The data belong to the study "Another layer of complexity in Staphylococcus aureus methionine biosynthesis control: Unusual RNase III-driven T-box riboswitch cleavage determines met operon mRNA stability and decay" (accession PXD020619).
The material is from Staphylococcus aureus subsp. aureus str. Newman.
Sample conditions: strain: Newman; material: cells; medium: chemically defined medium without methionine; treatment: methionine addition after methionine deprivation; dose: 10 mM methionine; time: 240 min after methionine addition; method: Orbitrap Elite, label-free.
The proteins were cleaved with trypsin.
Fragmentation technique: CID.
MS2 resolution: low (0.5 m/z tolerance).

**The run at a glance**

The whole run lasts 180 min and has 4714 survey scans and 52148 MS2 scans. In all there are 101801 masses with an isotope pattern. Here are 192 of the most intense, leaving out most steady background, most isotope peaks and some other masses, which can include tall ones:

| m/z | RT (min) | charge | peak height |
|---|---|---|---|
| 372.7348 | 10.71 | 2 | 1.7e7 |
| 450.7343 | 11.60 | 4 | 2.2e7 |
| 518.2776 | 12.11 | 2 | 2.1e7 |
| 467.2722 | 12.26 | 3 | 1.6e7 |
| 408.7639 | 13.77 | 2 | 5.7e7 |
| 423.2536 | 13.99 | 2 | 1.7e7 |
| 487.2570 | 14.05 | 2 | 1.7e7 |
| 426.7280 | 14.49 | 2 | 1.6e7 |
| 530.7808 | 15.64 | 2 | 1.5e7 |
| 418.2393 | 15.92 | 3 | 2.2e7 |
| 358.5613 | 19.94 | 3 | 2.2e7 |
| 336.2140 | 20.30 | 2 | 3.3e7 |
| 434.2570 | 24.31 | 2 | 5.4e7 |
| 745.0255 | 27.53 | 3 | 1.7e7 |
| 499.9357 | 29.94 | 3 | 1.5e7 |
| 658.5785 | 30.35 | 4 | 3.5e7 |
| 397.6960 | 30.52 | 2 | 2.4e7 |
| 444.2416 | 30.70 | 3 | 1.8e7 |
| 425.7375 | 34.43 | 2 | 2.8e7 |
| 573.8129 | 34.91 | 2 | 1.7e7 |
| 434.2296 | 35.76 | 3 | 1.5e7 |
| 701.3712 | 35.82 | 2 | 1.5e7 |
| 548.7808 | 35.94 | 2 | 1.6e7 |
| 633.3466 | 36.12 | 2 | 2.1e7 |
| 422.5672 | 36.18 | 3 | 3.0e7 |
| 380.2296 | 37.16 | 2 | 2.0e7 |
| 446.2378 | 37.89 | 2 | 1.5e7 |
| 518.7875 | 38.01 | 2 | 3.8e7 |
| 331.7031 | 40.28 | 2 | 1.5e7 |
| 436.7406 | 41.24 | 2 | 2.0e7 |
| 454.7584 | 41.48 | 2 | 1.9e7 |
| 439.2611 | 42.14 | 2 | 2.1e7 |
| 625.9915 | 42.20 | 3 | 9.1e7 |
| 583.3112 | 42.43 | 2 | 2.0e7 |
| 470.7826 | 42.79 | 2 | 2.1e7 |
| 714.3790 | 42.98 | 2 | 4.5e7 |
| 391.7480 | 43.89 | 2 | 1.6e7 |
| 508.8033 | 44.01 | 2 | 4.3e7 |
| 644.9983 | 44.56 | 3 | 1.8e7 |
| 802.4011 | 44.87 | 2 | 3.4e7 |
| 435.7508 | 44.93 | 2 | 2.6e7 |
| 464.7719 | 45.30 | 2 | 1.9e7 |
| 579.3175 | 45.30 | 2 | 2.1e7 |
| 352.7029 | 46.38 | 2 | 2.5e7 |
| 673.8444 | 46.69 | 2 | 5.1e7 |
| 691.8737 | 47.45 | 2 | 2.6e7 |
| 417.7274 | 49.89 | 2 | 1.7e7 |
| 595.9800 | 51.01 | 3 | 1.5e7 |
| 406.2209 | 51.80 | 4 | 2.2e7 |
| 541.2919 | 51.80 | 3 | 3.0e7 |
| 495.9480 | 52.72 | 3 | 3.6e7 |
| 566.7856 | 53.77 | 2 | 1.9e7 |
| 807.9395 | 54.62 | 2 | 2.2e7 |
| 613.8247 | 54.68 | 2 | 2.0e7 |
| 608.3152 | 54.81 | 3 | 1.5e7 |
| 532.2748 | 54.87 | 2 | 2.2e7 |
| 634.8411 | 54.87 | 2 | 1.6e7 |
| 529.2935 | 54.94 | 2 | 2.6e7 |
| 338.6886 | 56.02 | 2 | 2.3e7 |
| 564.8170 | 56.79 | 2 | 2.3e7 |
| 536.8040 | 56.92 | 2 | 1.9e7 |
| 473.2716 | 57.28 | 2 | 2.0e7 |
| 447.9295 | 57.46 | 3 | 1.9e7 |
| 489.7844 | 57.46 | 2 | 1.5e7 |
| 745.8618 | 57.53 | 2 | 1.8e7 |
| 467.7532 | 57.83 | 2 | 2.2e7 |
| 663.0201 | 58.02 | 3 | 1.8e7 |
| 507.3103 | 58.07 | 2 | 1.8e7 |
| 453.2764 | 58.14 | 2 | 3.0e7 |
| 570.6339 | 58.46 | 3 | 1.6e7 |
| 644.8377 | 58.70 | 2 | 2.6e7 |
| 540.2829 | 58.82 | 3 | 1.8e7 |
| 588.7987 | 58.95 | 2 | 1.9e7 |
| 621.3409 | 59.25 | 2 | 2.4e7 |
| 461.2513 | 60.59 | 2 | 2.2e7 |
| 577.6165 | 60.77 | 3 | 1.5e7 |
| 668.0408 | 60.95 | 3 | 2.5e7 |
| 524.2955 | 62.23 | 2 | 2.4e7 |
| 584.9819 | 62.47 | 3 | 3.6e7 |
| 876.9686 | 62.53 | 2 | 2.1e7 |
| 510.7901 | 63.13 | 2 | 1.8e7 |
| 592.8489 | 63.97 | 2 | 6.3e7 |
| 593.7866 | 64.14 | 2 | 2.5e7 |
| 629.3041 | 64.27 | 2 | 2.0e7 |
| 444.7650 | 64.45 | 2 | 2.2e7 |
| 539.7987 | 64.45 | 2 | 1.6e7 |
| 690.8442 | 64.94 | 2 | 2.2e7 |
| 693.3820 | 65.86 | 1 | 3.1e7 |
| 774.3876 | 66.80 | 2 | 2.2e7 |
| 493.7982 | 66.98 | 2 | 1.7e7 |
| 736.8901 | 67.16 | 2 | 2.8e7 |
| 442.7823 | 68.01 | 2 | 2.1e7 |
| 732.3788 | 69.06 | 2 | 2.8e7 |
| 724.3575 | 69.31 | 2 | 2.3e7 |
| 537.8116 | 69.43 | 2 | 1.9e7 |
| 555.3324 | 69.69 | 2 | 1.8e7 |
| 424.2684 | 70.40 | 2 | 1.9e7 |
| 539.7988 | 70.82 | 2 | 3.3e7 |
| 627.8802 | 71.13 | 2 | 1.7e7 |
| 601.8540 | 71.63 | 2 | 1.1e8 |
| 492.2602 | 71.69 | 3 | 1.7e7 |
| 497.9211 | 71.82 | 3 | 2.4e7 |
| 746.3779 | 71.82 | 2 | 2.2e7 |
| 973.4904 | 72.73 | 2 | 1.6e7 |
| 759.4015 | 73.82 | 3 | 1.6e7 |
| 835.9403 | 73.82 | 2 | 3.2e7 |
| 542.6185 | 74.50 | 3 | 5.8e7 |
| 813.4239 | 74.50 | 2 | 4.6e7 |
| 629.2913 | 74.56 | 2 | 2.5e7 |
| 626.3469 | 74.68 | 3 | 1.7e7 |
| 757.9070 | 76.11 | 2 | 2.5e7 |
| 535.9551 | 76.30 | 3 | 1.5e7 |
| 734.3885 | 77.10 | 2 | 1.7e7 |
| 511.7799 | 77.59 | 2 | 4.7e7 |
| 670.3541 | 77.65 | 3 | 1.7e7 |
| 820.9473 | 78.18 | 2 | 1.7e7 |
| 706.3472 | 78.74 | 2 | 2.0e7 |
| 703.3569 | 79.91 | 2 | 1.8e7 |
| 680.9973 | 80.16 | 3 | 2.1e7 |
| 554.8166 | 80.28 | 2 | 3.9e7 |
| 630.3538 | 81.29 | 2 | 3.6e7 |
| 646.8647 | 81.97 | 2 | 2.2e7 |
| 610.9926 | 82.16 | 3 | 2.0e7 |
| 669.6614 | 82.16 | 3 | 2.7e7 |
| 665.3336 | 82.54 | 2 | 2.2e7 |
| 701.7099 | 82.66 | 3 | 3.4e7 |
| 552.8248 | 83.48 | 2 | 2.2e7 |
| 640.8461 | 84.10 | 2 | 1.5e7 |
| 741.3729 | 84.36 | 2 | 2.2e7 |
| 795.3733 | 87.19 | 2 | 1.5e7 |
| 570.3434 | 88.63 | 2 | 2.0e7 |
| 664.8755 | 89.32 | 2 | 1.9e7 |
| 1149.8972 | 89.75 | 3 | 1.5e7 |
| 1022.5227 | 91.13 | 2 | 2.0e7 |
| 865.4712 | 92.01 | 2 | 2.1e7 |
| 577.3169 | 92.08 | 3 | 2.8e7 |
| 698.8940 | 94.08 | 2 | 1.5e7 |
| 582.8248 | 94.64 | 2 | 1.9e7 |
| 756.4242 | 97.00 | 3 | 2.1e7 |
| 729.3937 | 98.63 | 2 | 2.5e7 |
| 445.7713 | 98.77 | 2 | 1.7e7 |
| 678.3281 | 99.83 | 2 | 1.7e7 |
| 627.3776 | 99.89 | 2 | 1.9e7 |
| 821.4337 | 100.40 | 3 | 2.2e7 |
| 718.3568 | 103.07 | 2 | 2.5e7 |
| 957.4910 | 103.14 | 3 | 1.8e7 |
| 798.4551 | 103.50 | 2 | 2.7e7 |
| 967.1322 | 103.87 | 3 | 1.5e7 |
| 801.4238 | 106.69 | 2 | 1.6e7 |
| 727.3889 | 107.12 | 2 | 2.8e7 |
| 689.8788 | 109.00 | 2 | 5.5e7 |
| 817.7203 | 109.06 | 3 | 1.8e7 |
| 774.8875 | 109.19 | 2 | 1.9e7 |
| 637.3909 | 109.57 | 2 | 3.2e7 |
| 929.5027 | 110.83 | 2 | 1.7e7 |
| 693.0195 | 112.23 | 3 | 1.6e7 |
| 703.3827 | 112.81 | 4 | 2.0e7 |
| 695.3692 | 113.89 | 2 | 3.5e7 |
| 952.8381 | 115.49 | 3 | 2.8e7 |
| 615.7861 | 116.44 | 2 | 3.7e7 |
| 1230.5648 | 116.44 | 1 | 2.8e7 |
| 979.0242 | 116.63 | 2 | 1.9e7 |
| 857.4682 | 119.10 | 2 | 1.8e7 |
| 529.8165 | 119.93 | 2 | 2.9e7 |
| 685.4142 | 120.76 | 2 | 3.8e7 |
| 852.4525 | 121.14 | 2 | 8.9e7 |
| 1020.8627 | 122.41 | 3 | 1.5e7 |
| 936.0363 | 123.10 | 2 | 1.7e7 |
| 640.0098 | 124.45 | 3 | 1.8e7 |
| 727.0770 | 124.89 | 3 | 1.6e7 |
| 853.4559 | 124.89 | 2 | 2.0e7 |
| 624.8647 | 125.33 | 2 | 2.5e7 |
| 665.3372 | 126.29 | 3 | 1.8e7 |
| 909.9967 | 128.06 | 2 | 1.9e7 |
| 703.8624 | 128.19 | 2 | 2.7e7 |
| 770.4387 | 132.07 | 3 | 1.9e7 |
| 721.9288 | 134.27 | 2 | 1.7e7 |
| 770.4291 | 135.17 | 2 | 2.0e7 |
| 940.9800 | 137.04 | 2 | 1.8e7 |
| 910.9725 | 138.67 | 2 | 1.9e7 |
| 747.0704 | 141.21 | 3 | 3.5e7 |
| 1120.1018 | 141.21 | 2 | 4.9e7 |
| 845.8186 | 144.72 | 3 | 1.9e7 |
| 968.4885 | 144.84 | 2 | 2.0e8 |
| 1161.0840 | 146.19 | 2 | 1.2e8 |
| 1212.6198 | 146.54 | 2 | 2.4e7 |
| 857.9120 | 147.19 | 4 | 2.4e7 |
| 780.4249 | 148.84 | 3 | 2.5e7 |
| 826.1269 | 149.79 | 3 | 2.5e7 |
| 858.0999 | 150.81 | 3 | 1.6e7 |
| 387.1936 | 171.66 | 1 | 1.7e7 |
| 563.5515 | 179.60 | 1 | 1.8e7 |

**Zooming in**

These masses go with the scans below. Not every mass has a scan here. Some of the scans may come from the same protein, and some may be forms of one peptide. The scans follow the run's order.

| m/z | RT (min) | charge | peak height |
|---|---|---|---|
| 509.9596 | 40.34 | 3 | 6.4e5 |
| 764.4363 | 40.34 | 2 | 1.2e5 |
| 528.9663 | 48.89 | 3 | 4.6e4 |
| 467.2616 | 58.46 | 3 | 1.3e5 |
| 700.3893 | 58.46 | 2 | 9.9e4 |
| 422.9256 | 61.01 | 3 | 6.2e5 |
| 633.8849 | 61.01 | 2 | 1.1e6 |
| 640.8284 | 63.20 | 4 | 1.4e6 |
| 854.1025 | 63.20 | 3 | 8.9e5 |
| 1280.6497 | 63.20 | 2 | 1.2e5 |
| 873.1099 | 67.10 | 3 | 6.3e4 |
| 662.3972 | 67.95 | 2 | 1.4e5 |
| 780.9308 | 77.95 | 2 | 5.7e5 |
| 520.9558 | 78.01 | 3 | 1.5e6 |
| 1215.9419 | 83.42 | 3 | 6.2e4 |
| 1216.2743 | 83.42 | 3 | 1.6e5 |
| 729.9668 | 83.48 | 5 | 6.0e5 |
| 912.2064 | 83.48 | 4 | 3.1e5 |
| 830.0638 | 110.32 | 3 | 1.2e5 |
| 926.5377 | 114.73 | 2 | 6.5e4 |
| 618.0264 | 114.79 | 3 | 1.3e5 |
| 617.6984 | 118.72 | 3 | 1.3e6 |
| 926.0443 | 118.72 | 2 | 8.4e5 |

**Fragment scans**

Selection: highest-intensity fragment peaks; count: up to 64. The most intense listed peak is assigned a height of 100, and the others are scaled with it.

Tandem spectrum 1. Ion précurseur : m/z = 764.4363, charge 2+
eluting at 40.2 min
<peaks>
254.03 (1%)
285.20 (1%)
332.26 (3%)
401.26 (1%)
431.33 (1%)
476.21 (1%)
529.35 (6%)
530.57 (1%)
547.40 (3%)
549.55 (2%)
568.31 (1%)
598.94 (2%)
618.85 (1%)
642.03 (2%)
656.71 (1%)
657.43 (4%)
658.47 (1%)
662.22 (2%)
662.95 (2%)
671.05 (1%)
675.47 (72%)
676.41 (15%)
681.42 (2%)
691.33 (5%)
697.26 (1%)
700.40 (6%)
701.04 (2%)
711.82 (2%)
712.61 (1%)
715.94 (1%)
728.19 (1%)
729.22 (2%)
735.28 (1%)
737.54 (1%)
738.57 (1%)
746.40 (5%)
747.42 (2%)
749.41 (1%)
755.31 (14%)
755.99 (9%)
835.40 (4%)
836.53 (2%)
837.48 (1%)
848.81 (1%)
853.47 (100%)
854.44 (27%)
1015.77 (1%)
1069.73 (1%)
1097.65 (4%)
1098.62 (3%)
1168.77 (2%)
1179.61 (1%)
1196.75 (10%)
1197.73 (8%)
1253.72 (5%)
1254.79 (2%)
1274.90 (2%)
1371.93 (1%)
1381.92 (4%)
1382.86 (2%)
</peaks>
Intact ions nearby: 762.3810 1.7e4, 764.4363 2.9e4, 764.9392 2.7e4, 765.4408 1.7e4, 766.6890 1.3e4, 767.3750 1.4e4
Plausible peptides:
* RPSVQIGDPFVGKK	near certain, 99%
Protein: Phosphoribosylformylglycinamidine synthase subunit PurL (purL, A6QFS7)
What each peak is:
853.47 → b8
675.47 → y6
854.44 → b8 isotope
676.41 → y6 isotope
755.31 → precursor-H2O(2+)
1196.75 → b11
1197.73 → b11 isotope
691.33 → b13(2+)
1253.72 → b12
657.43 → y6-H2O
1097.65 → b10
835.40 → b8-H2O
1381.92 → b13
332.26 → y3
1098.62 → b10 isotope
681.42 → b6
1168.77 → a11
1254.79 → b12 isotope
1382.86 → b13 isotope

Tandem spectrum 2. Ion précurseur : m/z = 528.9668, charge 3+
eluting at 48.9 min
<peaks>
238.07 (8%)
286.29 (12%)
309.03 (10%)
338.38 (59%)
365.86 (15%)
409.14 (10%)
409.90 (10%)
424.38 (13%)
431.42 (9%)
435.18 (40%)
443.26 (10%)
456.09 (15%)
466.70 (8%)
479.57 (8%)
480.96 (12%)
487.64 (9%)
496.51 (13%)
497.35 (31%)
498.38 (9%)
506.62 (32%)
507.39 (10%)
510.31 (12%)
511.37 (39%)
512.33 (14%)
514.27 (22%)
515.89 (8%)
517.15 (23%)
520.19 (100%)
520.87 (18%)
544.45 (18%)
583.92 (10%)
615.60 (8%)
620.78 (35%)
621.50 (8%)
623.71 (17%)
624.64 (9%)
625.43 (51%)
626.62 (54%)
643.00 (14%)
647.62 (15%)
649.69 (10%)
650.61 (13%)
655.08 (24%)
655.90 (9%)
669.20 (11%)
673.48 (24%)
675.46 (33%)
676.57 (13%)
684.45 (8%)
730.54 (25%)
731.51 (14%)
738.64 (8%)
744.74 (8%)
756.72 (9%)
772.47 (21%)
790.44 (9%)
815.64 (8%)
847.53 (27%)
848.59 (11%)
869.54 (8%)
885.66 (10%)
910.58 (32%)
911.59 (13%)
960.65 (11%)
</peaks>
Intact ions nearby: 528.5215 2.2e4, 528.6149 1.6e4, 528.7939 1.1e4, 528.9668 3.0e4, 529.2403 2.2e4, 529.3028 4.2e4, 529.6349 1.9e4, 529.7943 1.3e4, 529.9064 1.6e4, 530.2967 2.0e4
Compared with scan 1, this peptide measures about 57.02 Da heavier. Shared peaks include scan 1's y6. Moved by the same mass: scan 1's b6 to 738.64, b8 to 910.58.
Plausible peptides:
* (+57.02)-RPSVQIGDPFVGKK	likely, 65%
Protein: Phosphoribosylformylglycinamidine synthase subunit PurL (purL, A6QFS7), if the peptide is right
What each peak is:
338.38 → y6(2+)
625.43 → b5
675.46 → y6
910.58 → b8
497.35 → b4
847.53 → y8
456.09 → b8(2+)
911.59 → b8 isotope
424.38 → y8(2+)
676.57 → y6 isotope
480.96 → y9(2+)
848.59 → y8 isotope
960.65 → y9
790.44 → y7
498.38 → b4 isotope
431.42 → y4
738.64 → b6

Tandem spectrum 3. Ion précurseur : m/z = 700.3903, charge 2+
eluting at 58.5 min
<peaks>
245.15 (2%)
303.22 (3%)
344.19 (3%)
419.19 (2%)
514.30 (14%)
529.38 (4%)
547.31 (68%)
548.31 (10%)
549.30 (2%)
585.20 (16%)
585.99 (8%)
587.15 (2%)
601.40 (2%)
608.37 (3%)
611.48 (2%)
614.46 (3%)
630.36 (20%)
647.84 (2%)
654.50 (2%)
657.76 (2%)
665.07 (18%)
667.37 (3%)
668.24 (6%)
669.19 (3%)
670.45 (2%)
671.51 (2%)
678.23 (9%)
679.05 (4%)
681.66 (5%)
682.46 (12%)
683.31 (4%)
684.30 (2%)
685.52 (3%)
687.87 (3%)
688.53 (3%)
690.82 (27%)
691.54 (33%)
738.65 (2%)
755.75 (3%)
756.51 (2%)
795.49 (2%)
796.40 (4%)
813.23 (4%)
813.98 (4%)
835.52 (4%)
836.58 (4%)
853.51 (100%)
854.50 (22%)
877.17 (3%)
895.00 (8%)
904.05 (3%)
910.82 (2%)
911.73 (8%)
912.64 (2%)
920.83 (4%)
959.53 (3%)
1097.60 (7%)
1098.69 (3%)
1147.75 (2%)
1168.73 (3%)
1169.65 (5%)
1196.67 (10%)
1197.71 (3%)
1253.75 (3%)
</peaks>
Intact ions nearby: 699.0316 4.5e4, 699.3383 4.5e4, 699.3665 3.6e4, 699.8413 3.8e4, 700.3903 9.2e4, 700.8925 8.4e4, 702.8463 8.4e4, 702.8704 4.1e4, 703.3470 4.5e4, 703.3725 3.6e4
Compared with scan 1, the neutral mass is about 128.09 Da lighter. The peaks in common include that scan's b8, b10, b11 and b12. Moved by the same mass: that scan's y6 to 547.31 (y5 here).
Plausible peptides:
* RPSVQIGDPFVGK	near certain, 99%
Protein: Phosphoribosylformylglycinamidine synthase subunit PurL (purL, A6QFS7)
What each peak is:
853.51 → b8
547.31 → y5
691.54 → precursor-H2O(2+)
854.50 → b8 isotope
548.31 → y5 isotope
1196.67 → b11
1097.60 → b10
529.38 → y5-H2O
835.52 → b8-H2O
303.22 → y3
1197.71 → b11 isotope
1098.69 → b10 isotope
1253.75 → b12

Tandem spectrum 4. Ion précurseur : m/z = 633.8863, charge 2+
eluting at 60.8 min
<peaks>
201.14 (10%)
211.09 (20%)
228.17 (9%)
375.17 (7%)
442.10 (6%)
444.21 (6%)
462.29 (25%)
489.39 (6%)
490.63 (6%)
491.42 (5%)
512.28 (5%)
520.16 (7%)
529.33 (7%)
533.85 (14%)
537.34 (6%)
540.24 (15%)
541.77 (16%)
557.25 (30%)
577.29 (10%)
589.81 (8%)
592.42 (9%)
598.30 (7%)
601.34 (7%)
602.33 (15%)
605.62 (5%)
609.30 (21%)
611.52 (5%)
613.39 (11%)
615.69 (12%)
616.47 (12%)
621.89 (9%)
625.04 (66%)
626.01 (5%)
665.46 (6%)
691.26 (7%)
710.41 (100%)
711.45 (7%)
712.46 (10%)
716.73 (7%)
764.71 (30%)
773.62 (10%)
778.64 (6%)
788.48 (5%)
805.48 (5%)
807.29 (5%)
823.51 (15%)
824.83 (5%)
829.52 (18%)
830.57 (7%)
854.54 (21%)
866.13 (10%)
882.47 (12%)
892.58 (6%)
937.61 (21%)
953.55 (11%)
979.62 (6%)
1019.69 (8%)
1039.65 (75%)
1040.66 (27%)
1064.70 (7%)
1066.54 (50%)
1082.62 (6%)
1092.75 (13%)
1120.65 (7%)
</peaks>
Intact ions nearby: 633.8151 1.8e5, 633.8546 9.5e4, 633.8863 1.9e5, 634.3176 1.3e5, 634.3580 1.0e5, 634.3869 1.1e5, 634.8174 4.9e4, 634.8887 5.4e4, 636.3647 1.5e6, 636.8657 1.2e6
Plausible peptides:
* ARPINLLNSLR	near certain, 99%
Protein: Phosphoribosylformylglycinamidine synthase subunit PurL (purL, A6QFS7)
What each peak is:
1039.65 → y9
625.04 → precursor-H2O(2+)
1040.66 → y9 isotope
211.09 → b2-NH3
829.52 → y7
602.33 → y5
1092.75 → b10
228.17 → b2
1064.70 → a10
830.57 → y7 isotope
375.17 → y3
892.58 → b8
979.62 → b9
665.46 → b6
778.64 → b7
489.39 → y4

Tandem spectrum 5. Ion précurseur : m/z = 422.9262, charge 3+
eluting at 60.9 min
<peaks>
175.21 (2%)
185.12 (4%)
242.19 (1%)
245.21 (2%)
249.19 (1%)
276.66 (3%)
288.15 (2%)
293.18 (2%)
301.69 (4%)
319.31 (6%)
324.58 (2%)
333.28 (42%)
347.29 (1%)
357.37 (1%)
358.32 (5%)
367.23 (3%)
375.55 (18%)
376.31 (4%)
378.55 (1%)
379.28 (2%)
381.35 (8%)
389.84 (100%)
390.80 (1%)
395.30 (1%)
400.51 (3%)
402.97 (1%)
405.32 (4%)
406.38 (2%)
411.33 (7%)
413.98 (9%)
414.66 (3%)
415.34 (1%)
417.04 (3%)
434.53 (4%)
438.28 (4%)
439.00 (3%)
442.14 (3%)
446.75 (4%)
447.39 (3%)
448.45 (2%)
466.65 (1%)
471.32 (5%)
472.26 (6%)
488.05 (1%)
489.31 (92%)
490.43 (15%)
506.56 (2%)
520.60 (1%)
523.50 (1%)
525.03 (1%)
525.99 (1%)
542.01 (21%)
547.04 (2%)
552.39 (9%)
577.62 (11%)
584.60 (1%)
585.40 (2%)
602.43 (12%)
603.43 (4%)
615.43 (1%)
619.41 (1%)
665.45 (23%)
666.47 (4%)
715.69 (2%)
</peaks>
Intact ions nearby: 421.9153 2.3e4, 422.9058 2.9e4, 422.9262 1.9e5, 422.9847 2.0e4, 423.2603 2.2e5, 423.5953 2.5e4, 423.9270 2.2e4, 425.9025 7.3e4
Same neutral mass as scan 4, at another charge and at about the same time. Shared peaks include that scan's b6, y4 and y5.
Plausible peptides:
* ARPINLLNSLR	near certain, 99%
Protein: Phosphoribosylformylglycinamidine synthase subunit PurL (purL, A6QFS7)
What each peak is:
389.84 → b7(2+)
489.31 → y4
333.28 → b6(2+)
665.45 → b6
602.43 → y5
552.39 → b5
471.32 → y4-H2O
666.47 → b6 isotope
603.43 → y5 isotope
301.69 → y5(2+)
438.28 → b4
585.40 → y5-NH3

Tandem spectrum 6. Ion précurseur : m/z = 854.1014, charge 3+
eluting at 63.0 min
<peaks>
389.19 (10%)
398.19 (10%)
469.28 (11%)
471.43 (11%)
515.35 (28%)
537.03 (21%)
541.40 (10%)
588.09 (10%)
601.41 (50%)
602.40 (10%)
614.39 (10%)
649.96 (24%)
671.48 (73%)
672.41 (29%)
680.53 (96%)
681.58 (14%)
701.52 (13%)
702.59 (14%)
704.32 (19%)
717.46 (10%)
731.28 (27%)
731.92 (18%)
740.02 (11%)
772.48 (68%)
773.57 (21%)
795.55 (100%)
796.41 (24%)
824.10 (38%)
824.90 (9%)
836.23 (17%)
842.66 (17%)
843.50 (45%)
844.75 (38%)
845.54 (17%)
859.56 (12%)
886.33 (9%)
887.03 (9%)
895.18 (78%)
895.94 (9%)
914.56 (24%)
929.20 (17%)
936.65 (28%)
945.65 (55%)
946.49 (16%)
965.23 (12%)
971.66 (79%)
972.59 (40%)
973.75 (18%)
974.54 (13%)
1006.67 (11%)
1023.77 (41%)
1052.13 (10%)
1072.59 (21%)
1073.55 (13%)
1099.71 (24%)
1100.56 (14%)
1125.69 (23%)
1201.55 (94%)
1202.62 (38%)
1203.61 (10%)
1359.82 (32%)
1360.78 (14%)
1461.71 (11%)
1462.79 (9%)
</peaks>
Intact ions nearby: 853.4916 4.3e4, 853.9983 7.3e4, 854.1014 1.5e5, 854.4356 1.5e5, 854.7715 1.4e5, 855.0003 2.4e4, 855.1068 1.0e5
Plausible peptides:
* VESHNHPSAIEPYQGAATGVGGIIR	near certain, 99%
Protein: Phosphoribosylformylglycinamidine synthase subunit PurL (purL, A6QFS7)
What each peak is:
795.55 → b14(2+)
680.53 → y14(2+)
1201.55 → b11
971.66 → y11
895.18 → b17(2+)
671.48 → y7
772.48 → y8
945.65 → b18(2+)
601.41 → b11(2+)
843.50 → y9
1023.77 → b20(2+)
972.59 → y11 isotope
824.10 → b15(2+)
1202.62 → b11 isotope
1359.82 → y14
672.41 → y7 isotope
515.35 → y5
936.65 → b18-H2O(2+)
731.28 → b13(2+)
649.96 → b12(2+) or b19(3+)
1099.71 → y12
914.56 → y10
537.03 → b10(2+)
773.57 → y8 isotope
1072.59 → b10
704.32 → b6
929.20 → y19(2+)
1360.78 → y14 isotope
1100.56 → y12 isotope
1073.55 → b10 isotope
859.56 → b16(2+)
1461.71 → b13
1052.13 → b21(2+)
614.39 → y6
1462.79 → b13 isotope

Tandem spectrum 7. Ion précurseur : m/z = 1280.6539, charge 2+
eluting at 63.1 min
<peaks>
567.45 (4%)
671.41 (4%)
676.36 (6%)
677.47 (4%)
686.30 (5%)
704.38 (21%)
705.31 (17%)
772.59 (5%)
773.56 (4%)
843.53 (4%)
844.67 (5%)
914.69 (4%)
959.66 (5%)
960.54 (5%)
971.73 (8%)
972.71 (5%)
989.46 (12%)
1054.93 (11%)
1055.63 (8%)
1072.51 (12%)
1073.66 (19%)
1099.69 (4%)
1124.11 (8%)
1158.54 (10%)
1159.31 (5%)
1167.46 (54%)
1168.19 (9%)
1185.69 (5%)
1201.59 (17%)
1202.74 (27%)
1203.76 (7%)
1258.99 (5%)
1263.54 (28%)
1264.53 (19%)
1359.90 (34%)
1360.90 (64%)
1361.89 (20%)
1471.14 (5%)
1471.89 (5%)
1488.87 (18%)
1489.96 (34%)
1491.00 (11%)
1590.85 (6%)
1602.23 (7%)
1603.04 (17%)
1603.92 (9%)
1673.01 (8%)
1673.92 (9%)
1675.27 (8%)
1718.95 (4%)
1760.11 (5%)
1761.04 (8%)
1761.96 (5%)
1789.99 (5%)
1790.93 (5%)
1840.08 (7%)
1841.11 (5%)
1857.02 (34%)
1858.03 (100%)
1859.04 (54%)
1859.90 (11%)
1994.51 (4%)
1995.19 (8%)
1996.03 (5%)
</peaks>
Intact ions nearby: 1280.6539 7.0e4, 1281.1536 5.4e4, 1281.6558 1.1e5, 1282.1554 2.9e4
The same neutral mass as scan 6, in a different charge state and at about the same time. Shared peaks include scan 6's b11, y7, y8, y9, y10, y11, y12 and y14.
Plausible peptides:
* VESHNHPSAIEPYQGAATGVGGIIR	near certain, 99%
Protein: Phosphoribosylformylglycinamidine synthase subunit PurL (purL, A6QFS7)
What each peak is:
1359.90 → y14
1857.02 → y19
704.38 → b6
1488.87 → y15
1201.59 → b11
1072.51 → b10
1054.93 → y21(2+)
1673.92 → y17 isotope
1055.63 → b10-NH3
971.73 → y11
1673.01 → y17
1840.08 → y19-NH3
676.36 → a6
959.66 → b9
972.71 → y11 isotope
686.30 → b6-H2O
1471.89 → y15-NH3
1760.11 → y18
1841.11 → y19-NH3 isotope
772.59 → y8
843.53 → y9
914.69 → y10
567.45 → b5
1099.69 → y12
671.41 → y7

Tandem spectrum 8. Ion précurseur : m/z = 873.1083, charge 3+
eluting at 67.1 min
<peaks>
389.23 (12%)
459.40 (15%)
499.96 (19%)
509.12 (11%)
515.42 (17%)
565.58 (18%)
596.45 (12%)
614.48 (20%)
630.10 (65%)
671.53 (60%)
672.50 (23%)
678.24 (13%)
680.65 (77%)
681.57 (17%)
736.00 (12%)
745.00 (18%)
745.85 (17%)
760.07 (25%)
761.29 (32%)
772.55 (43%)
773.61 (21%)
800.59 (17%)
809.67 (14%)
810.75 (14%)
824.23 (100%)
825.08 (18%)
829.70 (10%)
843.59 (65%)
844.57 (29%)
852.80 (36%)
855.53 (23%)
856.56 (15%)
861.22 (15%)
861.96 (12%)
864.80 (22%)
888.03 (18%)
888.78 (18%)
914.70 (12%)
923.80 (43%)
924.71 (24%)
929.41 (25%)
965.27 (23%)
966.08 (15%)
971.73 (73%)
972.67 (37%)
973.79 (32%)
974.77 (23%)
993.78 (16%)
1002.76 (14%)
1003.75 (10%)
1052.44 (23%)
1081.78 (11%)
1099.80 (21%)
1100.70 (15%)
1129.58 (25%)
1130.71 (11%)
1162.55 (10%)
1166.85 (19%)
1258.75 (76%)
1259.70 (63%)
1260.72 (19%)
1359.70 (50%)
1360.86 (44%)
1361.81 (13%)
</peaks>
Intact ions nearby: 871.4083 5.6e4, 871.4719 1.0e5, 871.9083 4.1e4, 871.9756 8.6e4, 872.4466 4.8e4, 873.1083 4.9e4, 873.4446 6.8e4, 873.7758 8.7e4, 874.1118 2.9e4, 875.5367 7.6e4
Plausible peptides:
* VESHNH(+57.02)PSAIEPYQGAATGVGGIIR	long shot, 25%
* VESH(+57.02)NHPSAIEPYQGAATGVGGIIR	long shot, 20%
* (+57.02)-VESHNHPSAIEPYQGAATGVGGIIR	long shot, 20%
* VE(+57.02)SHNHPSAIEPYQGAATGVGGIIR	long shot, 10%
These differ only in where the modification sits.
Protein: Phosphoribosylformylglycinamidine synthase subunit PurL (purL, A6QFS7), if the peptide is right
What each peak is for the leading candidate:
824.23 → b14(2+)
680.65 → y14(2+)
1258.75 → b11
971.73 → y11
630.10 → b11(2+)
843.59 → y9
671.53 → y7
1359.70 → y14
1360.86 → y14 isotope
923.80 → b17(2+)
772.55 → y8
972.67 → y11 isotope
852.80 → b15(2+)
761.29 → b6
844.57 → y9 isotope
929.41 → y19(2+)
760.07 → b13(2+)
1129.58 → b10
965.27 → b18-H2O(2+)
1052.44 → b20(2+)
672.50 → y7 isotope
773.61 → y8 isotope
1099.80 → y12
614.48 → y6
565.58 → b10(2+)
888.03 → b16(2+)
745.00 → y15(2+)
515.42 → y5
993.78 → b19-H2O(2+)
1100.70 → y12 isotope
1002.76 → b19(2+)
914.70 → y10
596.45 → y6-H2O
1130.71 → b10 isotope
509.12 → b9(2+)

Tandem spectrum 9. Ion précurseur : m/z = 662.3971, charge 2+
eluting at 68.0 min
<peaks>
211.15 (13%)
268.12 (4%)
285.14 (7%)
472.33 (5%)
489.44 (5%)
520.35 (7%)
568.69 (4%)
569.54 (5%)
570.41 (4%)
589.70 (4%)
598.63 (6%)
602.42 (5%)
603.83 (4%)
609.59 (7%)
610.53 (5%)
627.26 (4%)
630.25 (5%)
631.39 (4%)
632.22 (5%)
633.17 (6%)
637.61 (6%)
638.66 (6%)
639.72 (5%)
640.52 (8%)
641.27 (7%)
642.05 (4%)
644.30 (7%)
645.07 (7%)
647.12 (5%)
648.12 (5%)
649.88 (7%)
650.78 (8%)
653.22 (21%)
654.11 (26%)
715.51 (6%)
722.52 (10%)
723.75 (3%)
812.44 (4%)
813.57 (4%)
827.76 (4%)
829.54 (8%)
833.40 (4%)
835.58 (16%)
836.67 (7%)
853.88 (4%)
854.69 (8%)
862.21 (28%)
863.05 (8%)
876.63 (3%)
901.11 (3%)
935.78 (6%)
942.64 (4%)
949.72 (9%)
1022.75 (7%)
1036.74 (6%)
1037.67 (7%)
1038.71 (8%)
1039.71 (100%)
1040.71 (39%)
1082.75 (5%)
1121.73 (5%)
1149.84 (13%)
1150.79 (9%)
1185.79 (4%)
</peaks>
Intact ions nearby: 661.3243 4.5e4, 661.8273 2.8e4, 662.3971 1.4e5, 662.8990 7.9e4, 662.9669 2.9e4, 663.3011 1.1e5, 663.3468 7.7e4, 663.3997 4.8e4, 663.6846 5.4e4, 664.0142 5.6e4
Relative to scan 4, this peptide measures about 57.02 Da heavier. The peaks in common include scan 4's y4, y5, y7 and y9. Shifted by that mass: scan 4's b2 to 285.14 (b3 here), b6 to 722.52 (b7 here), b7 to 835.58 (b8 here), b8 to 949.72 (b9 here), b9 to 1036.74 (b10 here).
Plausible peptides:
* GARPINLLNSLR	near certain, 99%
Protein: Phosphoribosylformylglycinamidine synthase subunit PurL (purL, A6QFS7)
What each peak is:
1039.71 → y9
1040.71 → y9 isotope
653.22 → precursor-H2O(2+)
835.58 → b8
1149.84 → b11
722.52 → b7
949.72 → b9
1150.79 → b11 isotope
829.54 → y7
836.67 → b8 isotope
285.14 → b3
609.59 → b6
1022.75 → y9-NH3
715.51 → y6
1036.74 → b10
602.42 → y5
489.44 → y4
1121.73 → a11
268.12 → b3-NH3
942.64 → y8

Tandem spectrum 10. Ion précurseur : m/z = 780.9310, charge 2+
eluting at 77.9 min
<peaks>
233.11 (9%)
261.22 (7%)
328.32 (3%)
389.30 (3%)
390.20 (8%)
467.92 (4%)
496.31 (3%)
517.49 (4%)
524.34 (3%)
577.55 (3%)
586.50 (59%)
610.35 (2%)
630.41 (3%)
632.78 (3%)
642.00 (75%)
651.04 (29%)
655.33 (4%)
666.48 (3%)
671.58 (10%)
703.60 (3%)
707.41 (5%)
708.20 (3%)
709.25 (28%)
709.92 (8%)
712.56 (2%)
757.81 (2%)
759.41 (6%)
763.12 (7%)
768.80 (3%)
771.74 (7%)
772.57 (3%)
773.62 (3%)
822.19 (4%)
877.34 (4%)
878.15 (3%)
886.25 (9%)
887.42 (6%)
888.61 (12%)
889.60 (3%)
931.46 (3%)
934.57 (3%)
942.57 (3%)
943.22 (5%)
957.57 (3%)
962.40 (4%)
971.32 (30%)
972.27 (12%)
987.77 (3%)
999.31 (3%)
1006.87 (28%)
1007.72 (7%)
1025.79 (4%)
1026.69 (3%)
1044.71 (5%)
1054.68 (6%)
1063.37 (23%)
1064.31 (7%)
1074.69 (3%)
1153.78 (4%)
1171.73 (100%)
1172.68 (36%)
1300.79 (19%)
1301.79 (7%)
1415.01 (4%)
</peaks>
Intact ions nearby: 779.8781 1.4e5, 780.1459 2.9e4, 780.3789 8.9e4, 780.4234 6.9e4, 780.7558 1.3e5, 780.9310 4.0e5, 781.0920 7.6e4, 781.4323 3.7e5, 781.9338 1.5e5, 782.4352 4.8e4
Plausible peptides:
* FIEPSVEEIKLEK	near certain, 99%
Protein: Phosphoribosylformylglycinamidine synthase subunit PurL (purL, A6QFS7)
What each peak is:
1171.73 → y10
642.00 → y11-H2O(2+)
586.50 → y10(2+)
651.04 → y11(2+)
1300.79 → y11
888.61 → y7
233.11 → a2
390.20 → b3
261.22 → b2
1301.79 → y11 isotope
1044.71 → b9
707.41 → y12(2+)
655.33 → b6-H2O
1153.78 → y10-H2O
517.49 → y4
630.41 → y5
987.77 → y8
889.60 → y7 isotope
389.30 → y3
931.46 → b8
1074.69 → y9

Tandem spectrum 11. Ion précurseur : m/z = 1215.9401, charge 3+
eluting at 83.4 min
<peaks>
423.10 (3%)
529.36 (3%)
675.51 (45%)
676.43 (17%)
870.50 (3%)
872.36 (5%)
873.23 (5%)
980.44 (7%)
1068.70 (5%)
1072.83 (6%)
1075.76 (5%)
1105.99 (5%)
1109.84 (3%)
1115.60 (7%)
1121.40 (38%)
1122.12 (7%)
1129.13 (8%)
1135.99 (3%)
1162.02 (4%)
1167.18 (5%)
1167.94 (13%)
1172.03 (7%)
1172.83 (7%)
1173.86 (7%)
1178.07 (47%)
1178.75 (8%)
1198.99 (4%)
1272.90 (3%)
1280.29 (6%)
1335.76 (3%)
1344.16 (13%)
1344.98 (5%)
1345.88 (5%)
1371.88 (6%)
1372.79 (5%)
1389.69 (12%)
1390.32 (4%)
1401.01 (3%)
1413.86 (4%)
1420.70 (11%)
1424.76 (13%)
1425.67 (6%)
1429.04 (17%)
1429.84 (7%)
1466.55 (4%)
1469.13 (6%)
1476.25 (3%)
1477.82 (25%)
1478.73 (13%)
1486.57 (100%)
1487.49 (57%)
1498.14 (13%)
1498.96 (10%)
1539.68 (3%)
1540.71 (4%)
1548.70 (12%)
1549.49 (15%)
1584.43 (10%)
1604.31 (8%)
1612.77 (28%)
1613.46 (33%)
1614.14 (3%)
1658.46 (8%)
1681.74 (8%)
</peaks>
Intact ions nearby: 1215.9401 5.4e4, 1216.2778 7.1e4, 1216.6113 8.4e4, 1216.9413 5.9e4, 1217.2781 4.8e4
Plausible peptides:
* DGIHGATFASEELTEESESKRPSVQIGDPFVGKK	very likely, 90%
Protein: Phosphoribosylformylglycinamidine synthase subunit PurL (purL, A6QFS7)
What each peak is:
1486.57 → b28(2+)
675.51 → y6
1612.77 → y30(2+)
1429.04 → b27(2+)
676.43 → y6 isotope
1498.14 → y27(2+)
1548.70 → y28(2+)
1129.13 → b21-H2O(2+)
1371.88 → y13
1372.79 → y13 isotope
1540.71 → b15-H2O
423.10 → b4
870.50 → b9

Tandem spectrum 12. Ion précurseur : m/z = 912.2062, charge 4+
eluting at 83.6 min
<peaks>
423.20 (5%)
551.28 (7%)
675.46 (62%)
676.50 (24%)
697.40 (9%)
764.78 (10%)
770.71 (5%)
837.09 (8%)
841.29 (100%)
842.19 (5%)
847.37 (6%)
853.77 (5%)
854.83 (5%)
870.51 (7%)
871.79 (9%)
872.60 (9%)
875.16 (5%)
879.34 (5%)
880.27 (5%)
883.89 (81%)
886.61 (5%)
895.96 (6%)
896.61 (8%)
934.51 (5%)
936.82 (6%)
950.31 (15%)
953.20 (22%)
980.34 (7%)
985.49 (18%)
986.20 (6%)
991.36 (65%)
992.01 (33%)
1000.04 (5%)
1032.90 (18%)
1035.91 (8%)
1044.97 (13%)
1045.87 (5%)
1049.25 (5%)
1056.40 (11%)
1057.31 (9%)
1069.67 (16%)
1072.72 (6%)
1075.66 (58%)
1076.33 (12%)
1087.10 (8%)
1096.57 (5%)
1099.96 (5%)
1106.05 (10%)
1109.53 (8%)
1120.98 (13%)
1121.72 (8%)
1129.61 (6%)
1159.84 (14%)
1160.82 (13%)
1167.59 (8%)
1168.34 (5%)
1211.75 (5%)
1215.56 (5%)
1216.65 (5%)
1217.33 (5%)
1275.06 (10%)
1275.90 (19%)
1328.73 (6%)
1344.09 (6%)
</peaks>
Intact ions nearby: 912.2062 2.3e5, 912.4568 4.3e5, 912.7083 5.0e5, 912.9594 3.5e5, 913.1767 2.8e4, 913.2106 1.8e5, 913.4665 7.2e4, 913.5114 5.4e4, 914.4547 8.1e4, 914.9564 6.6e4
Same neutral mass as scan 11, at another charge and at about the same time. Shared peaks include scan 11's b4, b9 and y6.
Plausible peptides:
* DGIHGATFASEELTEESESKRPSVQIGDPFVGKK	near certain, 99%
Protein: Phosphoribosylformylglycinamidine synthase subunit PurL (purL, A6QFS7)
What each peak is:
991.36 → b28(3+)
675.46 → y6
1075.66 → y30(3+)
676.50 → y6 isotope
1032.90 → y28(3+)
1159.84 → y21(2+)
1044.97 → y19(2+)
1120.98 → y31(3+)
1056.40 → y29(3+)
764.78 → y14(2+)
1109.53 → y20(2+)
1167.59 → b33(3+)
980.34 → y18(2+)
551.28 → b6
870.51 → b9
1328.73 → b13
936.82 → y17(2+)
847.37 → y8
1215.56 → b12
1216.65 → b12 isotope
423.20 → b4

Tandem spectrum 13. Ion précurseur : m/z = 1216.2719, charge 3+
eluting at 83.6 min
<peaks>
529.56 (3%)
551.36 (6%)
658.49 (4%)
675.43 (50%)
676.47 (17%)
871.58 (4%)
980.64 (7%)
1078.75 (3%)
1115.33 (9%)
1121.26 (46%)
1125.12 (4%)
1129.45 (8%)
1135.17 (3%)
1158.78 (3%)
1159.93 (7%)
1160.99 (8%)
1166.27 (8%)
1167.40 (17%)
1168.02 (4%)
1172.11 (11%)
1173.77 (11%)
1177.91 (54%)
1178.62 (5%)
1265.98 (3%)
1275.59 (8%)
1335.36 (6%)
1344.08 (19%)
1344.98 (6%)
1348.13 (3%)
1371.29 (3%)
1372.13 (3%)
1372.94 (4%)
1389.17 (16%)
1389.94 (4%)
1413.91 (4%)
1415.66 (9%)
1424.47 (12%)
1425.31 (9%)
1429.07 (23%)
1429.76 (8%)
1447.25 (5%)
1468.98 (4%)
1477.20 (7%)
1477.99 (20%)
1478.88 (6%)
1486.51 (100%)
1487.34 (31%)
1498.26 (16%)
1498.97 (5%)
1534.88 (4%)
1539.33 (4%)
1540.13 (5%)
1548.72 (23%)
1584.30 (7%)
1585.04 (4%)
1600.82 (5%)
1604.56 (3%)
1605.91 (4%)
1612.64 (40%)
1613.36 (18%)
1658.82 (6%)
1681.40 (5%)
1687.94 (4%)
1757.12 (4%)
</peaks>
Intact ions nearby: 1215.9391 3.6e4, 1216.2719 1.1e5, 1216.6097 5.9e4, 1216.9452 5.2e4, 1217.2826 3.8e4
Relative to scan 11, the neutral mass is about 1.00 Da heavier. Recurring here: that scan's b27(2+), b28(2+), y6, y27(2+), y28(2+) and y30(2+).
Plausible peptides:
* DGIHGATFASEELTEESESKRPSVQ(+0.98)IGDPFVGKK	likely, 80%
Protein: Phosphoribosylformylglycinamidine synthase subunit PurL (purL, A6QFS7), if the peptide is right
What each peak is:
1486.51 → b28(2+)
1177.91 → y33(3+) or b22-H2O(2+)
675.43 → y6
1121.26 → y31(3+)
1612.64 → y30(2+)
1429.07 → b27(2+)
1548.72 → y28(2+)
1344.08 → b25(2+)
676.47 → y6 isotope
1389.17 → y25(2+)
1498.26 → y27(2+)
1424.47 → y26(2+)
1172.11 → y33-H2O(3+)
1115.33 → y31-H2O(3+)
1415.66 → y26-H2O(2+)
1429.76 → b14
1275.59 → y12
980.64 → y18(2+)
1584.30 → y29(2+)
551.36 → b6
1681.40 → y31(2+)
658.49 → y6-NH3
1372.94 → y13
1687.94 → b16

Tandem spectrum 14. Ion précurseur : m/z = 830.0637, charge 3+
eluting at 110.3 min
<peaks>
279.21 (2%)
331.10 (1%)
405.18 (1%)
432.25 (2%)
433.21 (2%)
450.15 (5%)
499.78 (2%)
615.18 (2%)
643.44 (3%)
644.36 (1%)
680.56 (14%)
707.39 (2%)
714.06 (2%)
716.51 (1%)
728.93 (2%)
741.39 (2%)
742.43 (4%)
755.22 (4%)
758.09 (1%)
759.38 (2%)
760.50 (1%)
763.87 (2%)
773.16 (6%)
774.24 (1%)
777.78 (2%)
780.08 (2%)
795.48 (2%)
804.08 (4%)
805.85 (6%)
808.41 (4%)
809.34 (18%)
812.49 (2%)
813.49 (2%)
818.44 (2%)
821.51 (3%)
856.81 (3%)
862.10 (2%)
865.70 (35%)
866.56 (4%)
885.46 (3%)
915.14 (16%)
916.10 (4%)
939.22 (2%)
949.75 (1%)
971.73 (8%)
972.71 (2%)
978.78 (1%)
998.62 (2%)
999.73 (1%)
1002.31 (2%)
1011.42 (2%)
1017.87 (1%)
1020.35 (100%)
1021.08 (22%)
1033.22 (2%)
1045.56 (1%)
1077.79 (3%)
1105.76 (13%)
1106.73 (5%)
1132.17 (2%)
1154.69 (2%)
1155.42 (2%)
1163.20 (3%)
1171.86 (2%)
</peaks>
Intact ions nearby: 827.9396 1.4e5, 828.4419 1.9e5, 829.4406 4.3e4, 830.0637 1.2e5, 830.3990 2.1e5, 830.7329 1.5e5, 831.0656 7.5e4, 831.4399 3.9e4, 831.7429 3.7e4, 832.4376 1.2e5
Plausible peptides:
* YDGNPLVNAMC(+57.02)VGVINHDMIQK	near certain, 99%
Protein: Phosphoribosylformylglycinamidine synthase subunit PurL (purL, A6QFS7)
What each peak is:
1020.35 → y18(2+)
865.70 → y15(2+)
915.14 → y16(2+)
680.56 → y18(3+)
1105.76 → y20(2+)
971.73 → y17(2+)
773.16 → y13(2+)
450.15 → b4
742.43 → b7-NH3
808.41 → y14(2+)
885.46 → y7
707.39 → y12(2+)
1171.86 → b21(2+)
1154.69 → y10
998.62 → y8
432.25 → b4-H2O
999.73 → y8 isotope

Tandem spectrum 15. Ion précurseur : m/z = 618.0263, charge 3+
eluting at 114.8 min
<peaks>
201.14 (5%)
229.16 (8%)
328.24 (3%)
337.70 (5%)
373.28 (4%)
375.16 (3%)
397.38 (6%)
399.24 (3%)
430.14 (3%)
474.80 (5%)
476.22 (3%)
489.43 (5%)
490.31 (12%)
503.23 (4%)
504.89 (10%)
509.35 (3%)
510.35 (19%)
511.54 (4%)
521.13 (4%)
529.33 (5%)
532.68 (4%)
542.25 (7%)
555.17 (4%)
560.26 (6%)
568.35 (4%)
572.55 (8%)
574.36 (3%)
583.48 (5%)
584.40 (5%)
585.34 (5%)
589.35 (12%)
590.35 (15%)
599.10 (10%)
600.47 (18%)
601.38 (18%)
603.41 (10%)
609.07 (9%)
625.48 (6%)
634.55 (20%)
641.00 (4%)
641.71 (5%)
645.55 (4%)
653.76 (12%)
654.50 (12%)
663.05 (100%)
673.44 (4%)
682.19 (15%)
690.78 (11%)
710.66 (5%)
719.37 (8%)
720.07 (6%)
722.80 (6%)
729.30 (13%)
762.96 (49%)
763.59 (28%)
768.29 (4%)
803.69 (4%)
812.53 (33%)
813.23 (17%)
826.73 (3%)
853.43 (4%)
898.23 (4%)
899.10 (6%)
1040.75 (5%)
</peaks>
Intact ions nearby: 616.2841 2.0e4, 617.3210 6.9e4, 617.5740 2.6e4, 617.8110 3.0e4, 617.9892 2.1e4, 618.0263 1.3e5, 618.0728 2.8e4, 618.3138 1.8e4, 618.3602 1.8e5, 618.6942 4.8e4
Plausible peptides:
* DIVSIGARPINLLN(+0.98)SLR	very likely, 95%
Protein: Phosphoribosylformylglycinamidine synthase subunit PurL (purL, A6QFS7)
What each peak is:
663.05 → y12(2+)
762.96 → y14(2+)
812.53 → b8 or y15(2+)
634.55 → y11(2+)
510.35 → b5-H2O
682.19 → b13(2+)
590.35 → y10-NH3(2+) or y10-H2O(2+)
490.31 → y4
603.41 → y5
599.10 → y10(2+)
229.16 → b2
201.14 → a2
1040.75 → y9
511.54 → b5-H2O isotope
328.24 → b3
375.16 → y3

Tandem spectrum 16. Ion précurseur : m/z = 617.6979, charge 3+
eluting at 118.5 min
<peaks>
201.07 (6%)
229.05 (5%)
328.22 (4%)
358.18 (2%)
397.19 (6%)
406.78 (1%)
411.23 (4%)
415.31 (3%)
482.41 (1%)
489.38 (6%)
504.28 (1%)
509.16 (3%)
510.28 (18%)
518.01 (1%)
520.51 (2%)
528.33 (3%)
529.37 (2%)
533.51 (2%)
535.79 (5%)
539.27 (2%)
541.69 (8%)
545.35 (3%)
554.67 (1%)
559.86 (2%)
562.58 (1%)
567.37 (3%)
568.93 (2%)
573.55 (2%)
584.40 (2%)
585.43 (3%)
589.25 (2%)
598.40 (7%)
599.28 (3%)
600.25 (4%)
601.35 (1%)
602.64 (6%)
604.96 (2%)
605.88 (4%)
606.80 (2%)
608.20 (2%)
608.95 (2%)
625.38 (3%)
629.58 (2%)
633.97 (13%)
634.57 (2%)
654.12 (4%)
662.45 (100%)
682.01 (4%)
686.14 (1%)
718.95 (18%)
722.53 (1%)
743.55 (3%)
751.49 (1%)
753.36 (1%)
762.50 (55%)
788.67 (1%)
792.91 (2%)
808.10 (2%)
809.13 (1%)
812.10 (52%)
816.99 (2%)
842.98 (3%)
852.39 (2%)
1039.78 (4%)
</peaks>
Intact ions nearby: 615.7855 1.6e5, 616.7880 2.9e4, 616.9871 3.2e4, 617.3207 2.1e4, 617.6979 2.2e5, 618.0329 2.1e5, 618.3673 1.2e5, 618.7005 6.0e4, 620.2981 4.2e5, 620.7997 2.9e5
Relative to scan 15, the neutral mass is about 0.99 Da lighter. Recurring here: that scan's b2, b3, b13(2+) and y14(2+).
Plausible peptides:
* DIVSIGARPINLLNSLR	near certain, 99%
Protein: Phosphoribosylformylglycinamidine synthase subunit PurL (purL, A6QFS7)
What each peak is:
662.45 → y12(2+)
762.50 → y14(2+)
812.10 → y15(2+)
510.28 → b5-H2O
718.95 → y13(2+)
633.97 → y11(2+)
541.69 → y15(3+)
598.40 → y10(2+)
489.38 → y4
602.64 → y5
229.05 → b2
328.22 → b3
682.01 → b13(2+)
1039.78 → y9
567.37 → b6-H2O
415.31 → b4
528.33 → b5

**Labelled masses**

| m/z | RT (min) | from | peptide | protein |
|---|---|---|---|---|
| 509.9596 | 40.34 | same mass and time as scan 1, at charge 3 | RPSVQIGDPFVGKK | purL |
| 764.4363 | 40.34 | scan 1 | RPSVQIGDPFVGKK | purL |
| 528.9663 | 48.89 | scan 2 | (+57.02)-RPSVQIGDPFVGKK (uncertain) | purL, if the peptide is right |
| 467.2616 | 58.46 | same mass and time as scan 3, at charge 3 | RPSVQIGDPFVGK | purL |
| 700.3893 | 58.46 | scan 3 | RPSVQIGDPFVGK | purL |
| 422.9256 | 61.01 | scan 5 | ARPINLLNSLR | purL |
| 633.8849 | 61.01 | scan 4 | ARPINLLNSLR | purL |
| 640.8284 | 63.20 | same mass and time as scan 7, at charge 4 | VESHNHPSAIEPYQGAATGVGGIIR | purL |
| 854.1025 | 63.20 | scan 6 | VESHNHPSAIEPYQGAATGVGGIIR | purL |
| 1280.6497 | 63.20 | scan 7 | VESHNHPSAIEPYQGAATGVGGIIR | purL |
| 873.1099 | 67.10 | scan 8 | VESHNH(+57.02)PSAIEPYQGAATGVGGIIR (only a guess) | purL, if the peptide is right |
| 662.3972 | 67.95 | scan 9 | GARPINLLNSLR | purL |
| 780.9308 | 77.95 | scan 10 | FIEPSVEEIKLEK | purL |
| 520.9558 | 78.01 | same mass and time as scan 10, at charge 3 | FIEPSVEEIKLEK | purL |
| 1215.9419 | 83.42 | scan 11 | DGIHGATFASEELTEESESKRPSVQIGDPFVGKK | purL |
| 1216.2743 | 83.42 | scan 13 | DGIHGATFASEELTEESESKRPSVQ(+0.98)IGDPFVGKK (uncertain) | purL, if the peptide is right |
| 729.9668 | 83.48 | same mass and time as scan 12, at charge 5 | DGIHGATFASEELTEESESKRPSVQIGDPFVGKK | purL |
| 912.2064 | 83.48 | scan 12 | DGIHGATFASEELTEESESKRPSVQIGDPFVGKK | purL |
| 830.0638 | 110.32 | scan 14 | YDGNPLVNAMC(+57.02)VGVINHDMIQK | purL |
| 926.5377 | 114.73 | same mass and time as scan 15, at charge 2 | DIVSIGARPINLLN(+0.98)SLR | purL |
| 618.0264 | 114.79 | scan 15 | DIVSIGARPINLLN(+0.98)SLR | purL |
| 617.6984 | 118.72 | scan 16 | DIVSIGARPINLLNSLR | purL |
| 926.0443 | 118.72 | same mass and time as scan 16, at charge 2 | DIVSIGARPINLLNSLR | purL |

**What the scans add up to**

- Scans 1, 3, 4, 5, 6, 7, 9, 10, 11, 12, 14, 15 and 16: 9 peptides of Phosphoribosylformylglycinamidine synthase subunit PurL (purL, A6QFS7). These scans cover residues 4-16, 97-138, 180-201 and 221-254 of its 729 residues. Scans 2, 8 and 13 may belong here too.